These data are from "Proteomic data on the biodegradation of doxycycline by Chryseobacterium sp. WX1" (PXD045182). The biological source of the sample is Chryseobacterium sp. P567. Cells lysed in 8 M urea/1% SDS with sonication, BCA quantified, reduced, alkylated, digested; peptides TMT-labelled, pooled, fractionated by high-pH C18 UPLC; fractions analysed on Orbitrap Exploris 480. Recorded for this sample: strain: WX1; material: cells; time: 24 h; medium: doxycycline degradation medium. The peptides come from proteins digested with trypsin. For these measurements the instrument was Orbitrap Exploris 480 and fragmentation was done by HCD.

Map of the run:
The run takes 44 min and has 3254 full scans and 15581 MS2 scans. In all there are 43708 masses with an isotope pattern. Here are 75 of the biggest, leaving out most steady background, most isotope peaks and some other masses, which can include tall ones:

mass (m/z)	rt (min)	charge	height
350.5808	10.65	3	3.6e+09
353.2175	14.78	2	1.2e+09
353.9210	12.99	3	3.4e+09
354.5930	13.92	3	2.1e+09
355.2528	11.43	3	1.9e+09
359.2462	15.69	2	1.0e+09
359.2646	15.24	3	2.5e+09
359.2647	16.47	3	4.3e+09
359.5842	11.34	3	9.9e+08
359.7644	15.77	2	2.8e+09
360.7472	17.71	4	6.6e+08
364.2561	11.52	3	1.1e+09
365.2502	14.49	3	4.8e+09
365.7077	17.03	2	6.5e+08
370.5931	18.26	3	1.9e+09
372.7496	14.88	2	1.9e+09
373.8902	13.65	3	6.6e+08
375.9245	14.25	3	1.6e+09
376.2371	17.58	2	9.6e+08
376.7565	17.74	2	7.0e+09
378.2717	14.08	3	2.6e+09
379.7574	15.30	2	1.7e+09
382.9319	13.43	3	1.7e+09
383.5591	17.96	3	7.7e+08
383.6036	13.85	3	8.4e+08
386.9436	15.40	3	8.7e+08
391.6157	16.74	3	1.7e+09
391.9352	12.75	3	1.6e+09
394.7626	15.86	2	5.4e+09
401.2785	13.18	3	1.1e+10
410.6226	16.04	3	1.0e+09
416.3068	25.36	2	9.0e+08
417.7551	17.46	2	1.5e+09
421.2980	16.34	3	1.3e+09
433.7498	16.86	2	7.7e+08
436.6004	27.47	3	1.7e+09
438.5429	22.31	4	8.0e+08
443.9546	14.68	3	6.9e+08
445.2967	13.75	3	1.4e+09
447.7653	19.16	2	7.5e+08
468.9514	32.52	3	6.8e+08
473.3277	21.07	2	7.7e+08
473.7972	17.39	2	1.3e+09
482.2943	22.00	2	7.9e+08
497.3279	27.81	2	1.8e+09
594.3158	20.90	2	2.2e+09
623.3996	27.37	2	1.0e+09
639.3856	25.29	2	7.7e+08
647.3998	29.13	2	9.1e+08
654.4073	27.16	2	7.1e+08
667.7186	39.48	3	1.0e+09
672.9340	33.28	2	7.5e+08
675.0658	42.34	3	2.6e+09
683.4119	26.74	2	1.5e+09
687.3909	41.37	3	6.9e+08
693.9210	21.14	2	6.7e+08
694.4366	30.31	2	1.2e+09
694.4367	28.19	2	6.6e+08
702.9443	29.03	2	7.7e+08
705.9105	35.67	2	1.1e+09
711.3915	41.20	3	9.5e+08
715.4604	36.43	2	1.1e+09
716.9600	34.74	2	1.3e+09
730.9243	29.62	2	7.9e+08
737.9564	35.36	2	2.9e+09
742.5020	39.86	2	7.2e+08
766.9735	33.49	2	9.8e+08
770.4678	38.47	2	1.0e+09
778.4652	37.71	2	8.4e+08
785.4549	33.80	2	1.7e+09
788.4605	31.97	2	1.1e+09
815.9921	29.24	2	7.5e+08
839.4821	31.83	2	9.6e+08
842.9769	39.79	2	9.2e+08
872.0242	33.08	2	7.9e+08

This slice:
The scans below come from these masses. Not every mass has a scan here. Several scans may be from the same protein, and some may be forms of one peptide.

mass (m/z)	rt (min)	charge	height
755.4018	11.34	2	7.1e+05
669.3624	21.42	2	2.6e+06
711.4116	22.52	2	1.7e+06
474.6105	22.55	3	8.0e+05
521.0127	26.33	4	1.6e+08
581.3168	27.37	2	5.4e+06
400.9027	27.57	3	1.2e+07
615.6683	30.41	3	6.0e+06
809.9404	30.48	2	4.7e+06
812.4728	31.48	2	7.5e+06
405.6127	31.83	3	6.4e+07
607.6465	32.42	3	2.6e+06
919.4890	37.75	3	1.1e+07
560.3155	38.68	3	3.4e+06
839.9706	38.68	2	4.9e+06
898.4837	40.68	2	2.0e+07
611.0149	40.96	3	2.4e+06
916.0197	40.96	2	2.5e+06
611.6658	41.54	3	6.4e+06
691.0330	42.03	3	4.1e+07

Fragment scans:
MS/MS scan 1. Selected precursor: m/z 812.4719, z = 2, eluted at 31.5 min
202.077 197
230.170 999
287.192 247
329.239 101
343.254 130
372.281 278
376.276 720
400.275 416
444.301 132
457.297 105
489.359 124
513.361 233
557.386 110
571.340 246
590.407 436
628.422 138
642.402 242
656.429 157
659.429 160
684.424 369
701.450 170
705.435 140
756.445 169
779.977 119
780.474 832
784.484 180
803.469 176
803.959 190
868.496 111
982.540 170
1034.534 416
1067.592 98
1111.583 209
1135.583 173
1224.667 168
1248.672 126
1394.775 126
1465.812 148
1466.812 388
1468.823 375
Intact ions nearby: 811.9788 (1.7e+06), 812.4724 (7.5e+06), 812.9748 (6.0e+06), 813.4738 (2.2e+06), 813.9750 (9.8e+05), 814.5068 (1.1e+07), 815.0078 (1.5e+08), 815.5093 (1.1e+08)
ID: (tmt)-GIIENYDTIK(tmt) (prob. 99%)
From: Glutamine--fructose-6-phosphate aminotransferase [isomerizing] (glmS, A0A411DPV4, Chryseobacterium indologenes)
Fragment matches: 230.170 -> tag ion, 376.276 -> y1, 590.407 -> y3, 1034.534 -> b7, 400.275 -> b2, 372.281 -> a2, 287.192 -> b1, 642.402 -> b4, 513.361 -> b3, 1111.583 -> y7, 803.959 -> precursor-17(2+), 803.469 -> precursor-18(2+), 1135.583 -> b8, 982.540 -> y6, 756.445 -> b5, 1224.667 -> y8, 705.435 -> y4, 1248.672 -> b9, 489.359 -> y2, 868.496 -> y5

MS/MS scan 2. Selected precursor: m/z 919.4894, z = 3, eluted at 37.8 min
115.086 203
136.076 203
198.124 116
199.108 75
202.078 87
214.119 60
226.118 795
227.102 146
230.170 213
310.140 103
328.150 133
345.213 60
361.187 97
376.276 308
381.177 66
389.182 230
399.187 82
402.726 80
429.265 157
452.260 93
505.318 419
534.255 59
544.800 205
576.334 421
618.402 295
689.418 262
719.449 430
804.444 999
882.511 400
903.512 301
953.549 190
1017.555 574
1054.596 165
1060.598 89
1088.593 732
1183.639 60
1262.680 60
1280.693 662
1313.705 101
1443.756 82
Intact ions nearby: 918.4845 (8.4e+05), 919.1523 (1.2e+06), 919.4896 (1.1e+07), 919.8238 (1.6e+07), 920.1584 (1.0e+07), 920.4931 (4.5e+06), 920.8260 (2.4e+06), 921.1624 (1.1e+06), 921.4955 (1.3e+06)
ID: (tmt)-AGAFIDVNAPQYPETAYTIEK(tmt) (prob. 99%)
From: Gliding motility-associated C-terminal domain-containing protein (EU348_08520, A0A411DLP8, Chryseobacterium indologenes)
Fragment matches: 804.444 -> b6, 226.118 -> int(PQ), 1088.593 -> b9, 1280.693 -> y9, 1017.555 -> b8, 719.449 -> y4, 576.334 -> b4, 505.318 -> y2, 882.511 -> y5, 376.276 -> y1, 903.512 -> b7, 618.402 -> y3, 689.418 -> b5, 389.182 -> int(PQY), 230.170 -> tag ion, 136.076 -> imm(Y), 953.549 -> y6, 1054.596 -> y7, 429.265 -> b3, 227.102 -> int(PE), 328.150 -> int(PET), 198.124 -> int(PQ-28), 310.140 -> int(PET-18), 1313.705 -> b11, 1060.598 -> a9, 1443.756 -> y10, 399.187 -> int(PETA), 199.108 -> int(PE-28), 1183.639 -> y8, 214.119 -> int(VN), 1262.680 -> y9-18

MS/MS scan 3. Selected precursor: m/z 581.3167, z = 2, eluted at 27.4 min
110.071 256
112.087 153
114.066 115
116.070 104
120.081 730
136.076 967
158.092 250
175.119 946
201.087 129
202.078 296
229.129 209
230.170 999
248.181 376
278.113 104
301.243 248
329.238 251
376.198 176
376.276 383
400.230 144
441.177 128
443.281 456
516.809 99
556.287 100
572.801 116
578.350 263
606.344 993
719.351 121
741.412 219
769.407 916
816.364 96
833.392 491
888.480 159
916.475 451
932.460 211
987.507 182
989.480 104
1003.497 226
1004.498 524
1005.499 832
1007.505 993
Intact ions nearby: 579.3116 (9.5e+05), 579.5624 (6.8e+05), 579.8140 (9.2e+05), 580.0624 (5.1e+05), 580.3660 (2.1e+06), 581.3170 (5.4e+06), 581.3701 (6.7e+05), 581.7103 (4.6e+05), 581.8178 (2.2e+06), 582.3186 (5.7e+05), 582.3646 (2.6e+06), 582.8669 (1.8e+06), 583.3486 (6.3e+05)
ID: (tmt)-VNYYFAR (prob. 99%)
From: Outer membrane protein beta-barrel domain-containing protein (EU348_18985, A0A411DS19, Chryseobacterium indologenes)
Fragment matches: 230.170 -> tag ion, 606.344 -> b3, 136.076 -> imm(Y), 175.119 -> y1, 769.407 -> b4, 120.081 -> imm(F), 833.392 -> y6, 443.281 -> b2, 916.475 -> b5, 578.350 -> a3, 329.238 -> b1, 158.092 -> y1-17, 301.243 -> a1, 741.412 -> a4, 229.129 -> y2-17, 987.507 -> b6, 376.198 -> y3-17, 888.480 -> a5, 112.087 -> imm(R-17), 441.177 -> int(NYY), 719.351 -> y5, 572.801 -> precursor-17(2+), 278.113 -> int(NY), 556.287 -> y4, 816.364 -> y6-17

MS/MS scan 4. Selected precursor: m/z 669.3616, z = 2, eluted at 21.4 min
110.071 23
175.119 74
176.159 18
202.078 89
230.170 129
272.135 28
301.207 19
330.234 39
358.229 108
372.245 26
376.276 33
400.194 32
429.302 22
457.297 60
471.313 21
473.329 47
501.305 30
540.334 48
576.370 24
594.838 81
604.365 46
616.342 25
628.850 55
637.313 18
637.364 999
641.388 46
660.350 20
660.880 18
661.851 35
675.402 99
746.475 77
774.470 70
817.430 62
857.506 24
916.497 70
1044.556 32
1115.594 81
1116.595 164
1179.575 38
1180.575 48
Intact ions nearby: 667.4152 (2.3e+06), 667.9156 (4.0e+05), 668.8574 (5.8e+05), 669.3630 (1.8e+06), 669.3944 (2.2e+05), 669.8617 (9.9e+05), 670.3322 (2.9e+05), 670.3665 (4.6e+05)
ID: (tmt)-QVFAVM(ox)QNR (prob. 85%)
From: Gfo/Idh/MocA family oxidoreductase (EG352_10395, A0AAD0YW37, Chryseobacterium indologenes)
Fragment matches: 637.364 -> precursor-64(2+), 230.170 -> tag ion, 358.229 -> b1, 675.402 -> b4, 746.475 -> a5, 175.119 -> y1, 916.497 -> y8-64, 774.470 -> b5, 817.430 -> y7-64, 457.297 -> b2, 604.365 -> b3, 330.234 -> a1, 400.194 -> y3-17, 272.135 -> y2-17, 576.370 -> a3, 857.506 -> b6-64, 429.302 -> a2

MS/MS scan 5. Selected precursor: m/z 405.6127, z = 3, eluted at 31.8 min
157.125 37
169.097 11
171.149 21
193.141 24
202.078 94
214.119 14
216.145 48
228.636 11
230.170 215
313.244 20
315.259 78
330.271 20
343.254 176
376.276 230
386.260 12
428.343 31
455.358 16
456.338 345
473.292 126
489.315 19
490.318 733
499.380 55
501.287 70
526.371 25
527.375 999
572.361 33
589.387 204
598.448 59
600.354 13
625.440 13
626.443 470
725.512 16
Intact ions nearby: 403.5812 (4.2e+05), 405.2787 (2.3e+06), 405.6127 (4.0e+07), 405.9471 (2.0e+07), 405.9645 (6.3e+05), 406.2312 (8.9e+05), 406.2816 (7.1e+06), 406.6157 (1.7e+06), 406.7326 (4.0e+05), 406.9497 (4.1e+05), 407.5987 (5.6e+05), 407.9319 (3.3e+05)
ID: (tmt)-IIAVVNK(tmt) (prob. 95%)
From: Glutamine--fructose-6-phosphate aminotransferase [isomerizing] (glmS, A0A411DPV4, Chryseobacterium indologenes)
Fragment matches: 527.375 -> b3, 490.318 -> y2, 626.443 -> b4, 456.338 -> b2, 376.276 -> y1, 230.170 -> tag ion, 589.387 -> y3, 343.254 -> b1, 473.292 -> y2-17, 315.259 -> a1, 598.448 -> a4, 499.380 -> a3, 572.361 -> y3-17, 428.343 -> a2, 725.512 -> b5, 214.119 -> int(VN)

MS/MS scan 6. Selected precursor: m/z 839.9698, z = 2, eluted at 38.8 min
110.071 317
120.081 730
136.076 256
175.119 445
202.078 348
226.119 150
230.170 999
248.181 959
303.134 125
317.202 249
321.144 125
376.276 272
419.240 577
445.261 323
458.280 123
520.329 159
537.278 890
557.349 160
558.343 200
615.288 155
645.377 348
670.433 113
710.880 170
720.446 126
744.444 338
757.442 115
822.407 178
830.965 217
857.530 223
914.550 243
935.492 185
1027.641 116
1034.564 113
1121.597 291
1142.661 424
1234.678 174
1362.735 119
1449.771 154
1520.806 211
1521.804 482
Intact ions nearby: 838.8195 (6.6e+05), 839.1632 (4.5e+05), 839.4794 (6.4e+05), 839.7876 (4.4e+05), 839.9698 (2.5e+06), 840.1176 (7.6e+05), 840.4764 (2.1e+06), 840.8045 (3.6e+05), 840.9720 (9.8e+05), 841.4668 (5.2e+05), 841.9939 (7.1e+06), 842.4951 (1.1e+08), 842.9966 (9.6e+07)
ID: (tmt)-SQLSVLGIDFSQR (prob. 99%)
From: M1 family peptidase (EU348_18070, A0A411DRJ7, Chryseobacterium indologenes)
Fragment matches: 230.170 -> tag ion, 537.278 -> y4, 120.081 -> imm(F), 175.119 -> y1, 1142.661 -> b9, 645.377 -> b4, 744.444 -> b5, 445.261 -> b2, 1121.597 -> y10, 317.202 -> b1, 914.550 -> b7, 857.530 -> b6, 830.965 -> precursor-18(2+), 558.343 -> b3, 935.492 -> y8, 822.407 -> y7, 1234.678 -> y11, 1362.735 -> y12, 1027.641 -> b8, 1034.564 -> y9

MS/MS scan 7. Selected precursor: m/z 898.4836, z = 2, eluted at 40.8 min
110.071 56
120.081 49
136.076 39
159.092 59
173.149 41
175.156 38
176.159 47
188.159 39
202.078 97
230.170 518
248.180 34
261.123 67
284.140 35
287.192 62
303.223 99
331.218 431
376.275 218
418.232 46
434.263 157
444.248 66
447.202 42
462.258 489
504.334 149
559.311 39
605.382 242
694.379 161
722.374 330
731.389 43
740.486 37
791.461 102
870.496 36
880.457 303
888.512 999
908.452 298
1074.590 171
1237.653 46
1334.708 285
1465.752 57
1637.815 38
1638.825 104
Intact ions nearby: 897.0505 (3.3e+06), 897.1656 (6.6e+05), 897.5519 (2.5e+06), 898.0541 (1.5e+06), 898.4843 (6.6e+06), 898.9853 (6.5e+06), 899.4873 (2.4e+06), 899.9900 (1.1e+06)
ID: (tmt)-TMPYWPWTQK(tmt) (prob. 99%)
From: M1 family peptidase (EU348_18070, A0A411DRJ7, Chryseobacterium indologenes)
Fragment matches: 888.512 -> y5, 230.170 -> tag ion, 462.258 -> b2, 331.218 -> b1, 722.374 -> b4, 880.457 -> a5, 908.452 -> b5, 1334.708 -> y8, 605.382 -> y3, 376.275 -> y1, 1074.590 -> y6, 694.379 -> a4, 434.263 -> a2, 504.334 -> y2, 791.461 -> y4, 303.223 -> a1, 261.123 -> int(PY), 444.248 -> b2-18, 159.092 -> imm(W), 1465.752 -> y9, 1237.653 -> y7, 447.202 -> int(PYW), 136.076 -> imm(Y), 559.311 -> b3, 870.496 -> y5-18, 284.140 -> int(WP)

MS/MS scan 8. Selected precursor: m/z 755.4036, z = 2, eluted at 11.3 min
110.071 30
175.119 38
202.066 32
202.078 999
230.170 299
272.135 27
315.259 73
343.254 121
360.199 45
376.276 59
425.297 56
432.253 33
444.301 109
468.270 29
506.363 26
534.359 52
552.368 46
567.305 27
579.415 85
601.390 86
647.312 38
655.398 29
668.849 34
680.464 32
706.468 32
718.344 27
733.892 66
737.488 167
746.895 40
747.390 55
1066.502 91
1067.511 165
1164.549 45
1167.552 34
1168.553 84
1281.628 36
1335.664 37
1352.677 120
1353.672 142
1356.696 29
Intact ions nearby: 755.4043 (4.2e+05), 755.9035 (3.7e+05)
ID: (tmt)-ITPNHAASEANR (prob. 99%)
From: Gliding motility-associated C-terminal domain-containing protein (EU348_08520, A0A411DLP8, Chryseobacterium indologenes)
Fragment matches: 230.170 -> tag ion, 343.254 -> b1, 444.301 -> b2, 1066.502 -> y10, 315.259 -> a1, 360.199 -> y3, 746.895 -> precursor-17(2+), 175.119 -> y1, 647.312 -> y6, 1167.552 -> y11, 432.253 -> b6(2+), 110.071 -> imm(H), 655.398 -> b4, 272.135 -> y2-17, 718.344 -> y7

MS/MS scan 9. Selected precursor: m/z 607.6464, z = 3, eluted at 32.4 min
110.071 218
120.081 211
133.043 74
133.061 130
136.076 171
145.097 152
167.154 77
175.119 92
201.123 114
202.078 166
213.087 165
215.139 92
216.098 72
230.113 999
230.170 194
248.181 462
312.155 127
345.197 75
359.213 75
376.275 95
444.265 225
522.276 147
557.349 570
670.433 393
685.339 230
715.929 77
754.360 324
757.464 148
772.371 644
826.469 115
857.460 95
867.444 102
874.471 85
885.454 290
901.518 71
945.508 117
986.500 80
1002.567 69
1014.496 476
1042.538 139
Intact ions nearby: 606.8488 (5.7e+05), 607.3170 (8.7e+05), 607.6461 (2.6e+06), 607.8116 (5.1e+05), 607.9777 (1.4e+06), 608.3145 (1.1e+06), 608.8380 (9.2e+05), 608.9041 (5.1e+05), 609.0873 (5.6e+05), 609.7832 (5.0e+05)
ID: (tmt)-DVLISSGTNTC(cam)LTPN (prob. 99%)
From: Gliding motility-associated C-terminal domain-containing protein (EU348_08520, A0A411DLP8, Chryseobacterium indologenes)
Fragment matches: 230.113 -> y2, 557.349 -> b3, 670.433 -> b4, 444.265 -> b2, 230.170 -> tag ion, 213.087 -> y2-17, 757.464 -> b5, 133.061 -> y1, 345.197 -> b1, 133.043 -> imm(C(cam)), 901.518 -> b7, 1002.567 -> b8

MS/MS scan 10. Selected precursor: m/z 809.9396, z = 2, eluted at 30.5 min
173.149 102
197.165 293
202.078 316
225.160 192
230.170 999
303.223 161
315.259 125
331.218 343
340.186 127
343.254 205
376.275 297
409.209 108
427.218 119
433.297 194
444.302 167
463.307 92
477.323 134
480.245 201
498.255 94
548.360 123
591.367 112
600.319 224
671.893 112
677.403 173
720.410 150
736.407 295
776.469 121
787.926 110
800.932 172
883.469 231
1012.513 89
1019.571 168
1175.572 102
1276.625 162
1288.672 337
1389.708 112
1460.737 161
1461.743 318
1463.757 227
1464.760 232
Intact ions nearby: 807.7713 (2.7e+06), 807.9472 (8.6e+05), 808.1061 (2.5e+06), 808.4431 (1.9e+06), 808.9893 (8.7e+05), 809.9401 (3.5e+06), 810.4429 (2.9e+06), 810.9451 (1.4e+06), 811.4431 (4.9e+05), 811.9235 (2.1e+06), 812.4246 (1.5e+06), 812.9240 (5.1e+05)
ID: (tmt)-LTYEFSSEGK(tmt) (prob. 99%)
From: Uncharacterized protein (EU348_11165, A0A411DN47, Chryseobacterium indologenes)
Fragment matches: 230.170 -> tag ion, 376.275 -> y1, 736.407 -> b4, 883.469 -> b5, 343.254 -> b1, 433.297 -> y2, 800.932 -> precursor-18(2+), 444.302 -> b2, 1276.625 -> y9, 315.259 -> a1, 1175.572 -> y8, 1012.513 -> y7

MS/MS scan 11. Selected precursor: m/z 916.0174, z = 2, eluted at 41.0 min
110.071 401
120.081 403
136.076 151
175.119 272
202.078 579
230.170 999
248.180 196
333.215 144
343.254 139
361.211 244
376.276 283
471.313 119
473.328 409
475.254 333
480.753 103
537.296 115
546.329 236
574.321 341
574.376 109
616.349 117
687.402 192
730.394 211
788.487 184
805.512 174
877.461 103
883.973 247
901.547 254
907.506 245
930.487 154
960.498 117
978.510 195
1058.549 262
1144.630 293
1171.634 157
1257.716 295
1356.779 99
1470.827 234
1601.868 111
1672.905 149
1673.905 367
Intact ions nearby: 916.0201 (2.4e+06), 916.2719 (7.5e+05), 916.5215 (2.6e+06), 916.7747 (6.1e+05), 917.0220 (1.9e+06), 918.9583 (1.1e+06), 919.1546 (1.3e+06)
ID: (tmt)-MNVINEAGILAISTR (prob. 99%)
From: MarR family transcriptional regulator (EG352_02430, A0AAD0YQY6, Chryseobacterium indologenes)
Fragment matches: 230.170 -> tag ion, 574.321 -> b3, 475.254 -> b2, 1257.716 -> y12, 1144.630 -> y11, 175.119 -> y1, 1058.549 -> b8, 901.547 -> y9, 907.506 -> precursor-17(2+), 361.211 -> b1, 546.329 -> a3, 1470.827 -> y14, 687.402 -> b4, 1171.634 -> b9, 930.487 -> b6, 333.215 -> a1, 1356.779 -> y13

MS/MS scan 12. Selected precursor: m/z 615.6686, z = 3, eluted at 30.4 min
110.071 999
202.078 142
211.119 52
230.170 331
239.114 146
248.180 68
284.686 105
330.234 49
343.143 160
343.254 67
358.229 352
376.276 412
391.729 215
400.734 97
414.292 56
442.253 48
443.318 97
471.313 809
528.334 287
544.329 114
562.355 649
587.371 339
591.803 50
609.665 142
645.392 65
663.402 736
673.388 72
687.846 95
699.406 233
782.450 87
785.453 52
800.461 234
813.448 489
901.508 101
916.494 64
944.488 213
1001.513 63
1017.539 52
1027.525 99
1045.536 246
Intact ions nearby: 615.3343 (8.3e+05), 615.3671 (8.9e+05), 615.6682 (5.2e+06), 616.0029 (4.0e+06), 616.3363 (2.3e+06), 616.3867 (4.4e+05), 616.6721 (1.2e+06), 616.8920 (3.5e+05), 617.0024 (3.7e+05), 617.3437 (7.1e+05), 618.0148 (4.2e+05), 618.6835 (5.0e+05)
ID: (tmt)-QIPMNMTHTWK(tmt) (prob. 99%)
From: M1 family peptidase (EU348_18070, A0A411DRJ7, Chryseobacterium indologenes)
Fragment matches: 110.071 -> imm(H), 471.313 -> b2, 663.402 -> y3, 562.355 -> y2, 813.448 -> b5, 376.276 -> y1, 358.229 -> b1, 230.170 -> tag ion, 1045.536 -> b7, 800.461 -> y4, 699.406 -> b4, 391.729 -> y4-18(2+), 944.488 -> b6, 343.143 -> int(PMN), 239.114 -> int(TH), 609.665 -> precursor-18(3+), 901.508 -> y5, 1027.525 -> b7-18, 400.734 -> y4(2+), 443.318 -> a2, 687.846 -> y9(2+), 782.450 -> y4-18, 645.392 -> y3-18, 916.494 -> a6, 211.119 -> int(TH-28), 1017.539 -> a7, 785.453 -> a5, 591.803 -> b8(2+), 330.234 -> a1, 442.253 -> y5-18(2+)

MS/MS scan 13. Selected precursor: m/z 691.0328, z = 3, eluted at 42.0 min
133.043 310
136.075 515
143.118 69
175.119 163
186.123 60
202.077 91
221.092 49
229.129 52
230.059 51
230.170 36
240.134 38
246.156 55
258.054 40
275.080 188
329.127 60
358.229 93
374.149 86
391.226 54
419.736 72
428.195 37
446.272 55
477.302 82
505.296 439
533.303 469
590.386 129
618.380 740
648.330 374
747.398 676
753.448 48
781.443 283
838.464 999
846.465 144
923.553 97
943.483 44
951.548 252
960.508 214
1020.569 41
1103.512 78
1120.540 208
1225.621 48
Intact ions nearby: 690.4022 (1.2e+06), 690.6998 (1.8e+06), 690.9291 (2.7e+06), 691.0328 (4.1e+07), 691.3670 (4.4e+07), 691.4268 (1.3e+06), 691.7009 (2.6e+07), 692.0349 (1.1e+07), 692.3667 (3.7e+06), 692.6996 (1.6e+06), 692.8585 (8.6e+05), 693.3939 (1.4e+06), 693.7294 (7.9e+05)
ID: (tmt)-GAFIYGIC(cam)NVVDSSIAR (prob. 99%)
From: Glutamine--fructose-6-phosphate aminotransferase [isomerizing] (glmS, A0A411DPV4, Chryseobacterium indologenes)
Fragment matches: 838.464 -> b6, 618.380 -> b4, 747.398 -> y7, 136.075 -> imm(Y), 533.303 -> y5, 505.296 -> b3, 648.330 -> y6, 133.043 -> imm(C(cam)), 781.443 -> b5, 951.548 -> b7, 960.508 -> y9, 1120.540 -> y10, 275.080 -> int(C(cam)N), 175.119 -> y1, 846.465 -> y8, 590.386 -> a4, 923.553 -> a7, 358.229 -> b2, 374.149 -> int(C(cam)NV), 477.302 -> a3, 1103.512 -> y10-17, 446.272 -> y4, 246.156 -> y2, 229.129 -> y2-17, 221.092 -> int(YG), 753.448 -> a5, 1225.621 -> b9, 943.483 -> y9-17, 230.170 -> tag ion

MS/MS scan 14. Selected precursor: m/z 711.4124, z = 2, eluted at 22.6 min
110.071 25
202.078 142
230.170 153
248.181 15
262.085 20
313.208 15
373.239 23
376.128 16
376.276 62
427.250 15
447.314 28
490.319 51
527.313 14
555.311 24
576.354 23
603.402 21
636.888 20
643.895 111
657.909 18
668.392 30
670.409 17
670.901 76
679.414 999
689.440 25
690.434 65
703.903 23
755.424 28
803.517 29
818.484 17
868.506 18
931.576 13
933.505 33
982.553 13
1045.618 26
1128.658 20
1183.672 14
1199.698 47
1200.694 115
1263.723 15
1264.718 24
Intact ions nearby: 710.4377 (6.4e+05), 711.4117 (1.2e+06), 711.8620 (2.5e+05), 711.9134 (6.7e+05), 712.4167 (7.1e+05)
ID: (tmt)-M(ox)NQLSINK(tmt) (prob. 90%)
From: Type VI secretion system transmembrane protein TssO (EU348_11665, A0A411DN62, Chryseobacterium indologenes)
Fragment matches: 679.414 -> precursor-64(2+), 230.170 -> tag ion, 690.434 -> y4, 376.276 -> y1, 490.319 -> y2, 668.392 -> b4-64, 803.517 -> y5, 755.424 -> b5-64, 1045.618 -> y7, 555.311 -> b3-64, 603.402 -> y3, 868.506 -> b6-64, 427.250 -> b2-64, 931.576 -> y6, 982.553 -> b7-64

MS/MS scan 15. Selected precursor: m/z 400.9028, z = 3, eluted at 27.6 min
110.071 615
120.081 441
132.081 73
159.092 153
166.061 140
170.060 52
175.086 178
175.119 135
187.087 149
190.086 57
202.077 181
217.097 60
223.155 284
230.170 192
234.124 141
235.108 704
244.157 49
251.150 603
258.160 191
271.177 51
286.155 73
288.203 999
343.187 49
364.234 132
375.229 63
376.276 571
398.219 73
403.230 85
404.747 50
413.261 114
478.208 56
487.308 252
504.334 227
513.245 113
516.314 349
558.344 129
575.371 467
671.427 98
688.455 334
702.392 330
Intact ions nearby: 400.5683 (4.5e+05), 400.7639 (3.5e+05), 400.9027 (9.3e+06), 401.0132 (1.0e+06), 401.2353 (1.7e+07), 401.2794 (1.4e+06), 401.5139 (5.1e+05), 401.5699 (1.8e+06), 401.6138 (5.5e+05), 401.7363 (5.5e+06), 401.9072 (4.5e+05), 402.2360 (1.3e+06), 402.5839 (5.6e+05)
ID: DFLHIAQK(tmt) (prob. 99%)
From: M1 family peptidase (EU348_18070, A0A411DRJ7, Chryseobacterium indologenes)
Fragment matches: 235.108 -> a2, 110.071 -> imm(H), 251.150 -> int(LH), 376.276 -> y1, 575.371 -> y3, 120.081 -> imm(F), 688.455 -> y4, 223.155 -> int(LH-28), 487.308 -> y2-17, 504.334 -> y2, 230.170 -> tag ion, 364.234 -> int(LHI), 558.344 -> y3-17, 413.261 -> y5(2+), 513.245 -> b4, 671.427 -> y4-17, 398.219 -> int(FLH), 404.747 -> y5-17(2+), 244.157 -> y2-17(2+)

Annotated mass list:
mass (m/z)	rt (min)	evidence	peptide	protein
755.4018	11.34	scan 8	(tmt)-ITPNHAASEANR	Gliding motility-associated C-terminal domain-containing protein (A0A411DLP8)
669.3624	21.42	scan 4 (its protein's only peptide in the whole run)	(tmt)-QVFAVM(ox)QNR	Gfo/Idh/MocA family oxidoreductase (A0AAD0YW37) (rests on one peptide)
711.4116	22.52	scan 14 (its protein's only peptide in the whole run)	(tmt)-M(ox)NQLSINK(tmt)	Type VI secretion system transmembrane protein TssO (A0A411DN62) (rests on one peptide)
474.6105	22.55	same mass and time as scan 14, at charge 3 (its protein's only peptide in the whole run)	(tmt)-M(ox)NQLSINK(tmt)	Type VI secretion system transmembrane protein TssO (A0A411DN62) (rests on one peptide)
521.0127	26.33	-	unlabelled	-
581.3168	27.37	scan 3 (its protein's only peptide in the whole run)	(tmt)-VNYYFAR	Outer membrane protein beta-barrel domain-containing protein (A0A411DS19) (rests on one peptide)
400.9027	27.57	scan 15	DFLHIAQK(tmt)	M1 family peptidase (A0A411DRJ7)
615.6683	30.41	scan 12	(tmt)-QIPMNMTHTWK(tmt)	M1 family peptidase (A0A411DRJ7)
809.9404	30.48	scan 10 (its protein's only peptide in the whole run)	(tmt)-LTYEFSSEGK(tmt)	Uncharacterized protein (A0A411DN47) (rests on one peptide)
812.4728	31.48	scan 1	(tmt)-GIIENYDTIK(tmt)	glmS
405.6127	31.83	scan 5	(tmt)-IIAVVNK(tmt)	glmS
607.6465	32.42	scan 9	(tmt)-DVLISSGTNTC(cam)LTPN	Gliding motility-associated C-terminal domain-containing protein (A0A411DLP8)
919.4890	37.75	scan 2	(tmt)-AGAFIDVNAPQYPETAYTIEK(tmt)	Gliding motility-associated C-terminal domain-containing protein (A0A411DLP8)
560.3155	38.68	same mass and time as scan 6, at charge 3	(tmt)-SQLSVLGIDFSQR	M1 family peptidase (A0A411DRJ7)
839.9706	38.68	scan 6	(tmt)-SQLSVLGIDFSQR	M1 family peptidase (A0A411DRJ7)
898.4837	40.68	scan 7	(tmt)-TMPYWPWTQK(tmt)	M1 family peptidase (A0A411DRJ7)
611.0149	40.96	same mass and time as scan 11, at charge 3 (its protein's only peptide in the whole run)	(tmt)-MNVINEAGILAISTR	MarR family transcriptional regulator (A0AAD0YQY6) (rests on one peptide)
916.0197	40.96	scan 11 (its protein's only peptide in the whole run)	(tmt)-MNVINEAGILAISTR	MarR family transcriptional regulator (A0AAD0YQY6) (rests on one peptide)
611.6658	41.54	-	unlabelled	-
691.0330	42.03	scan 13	(tmt)-GAFIYGIC(cam)NVVDSSIAR	glmS

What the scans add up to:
- Scans 1, 5 and 13: 3 peptides of Glutamine--fructose-6-phosphate aminotransferase [isomerizing] (glmS, A0A411DPV4, Chryseobacterium indologenes). These scans cover residues 102-111, 374-390 and 552-558 of its 617 residues.
- Scans 2, 8 and 9: 3 peptides of Gliding motility-associated C-terminal domain-containing protein (EU348_08520, A0A411DLP8, Chryseobacterium indologenes). These scans cover residues 40-60, 64-78 and 84-95 of its 785 residues.
- Scans 6, 7, 12 and 15: 4 peptides of M1 family peptidase (EU348_18070, A0A411DRJ7, Chryseobacterium indologenes). These scans cover residues 476-483, 546-556, 566-575 and 586-598 of its 612 residues.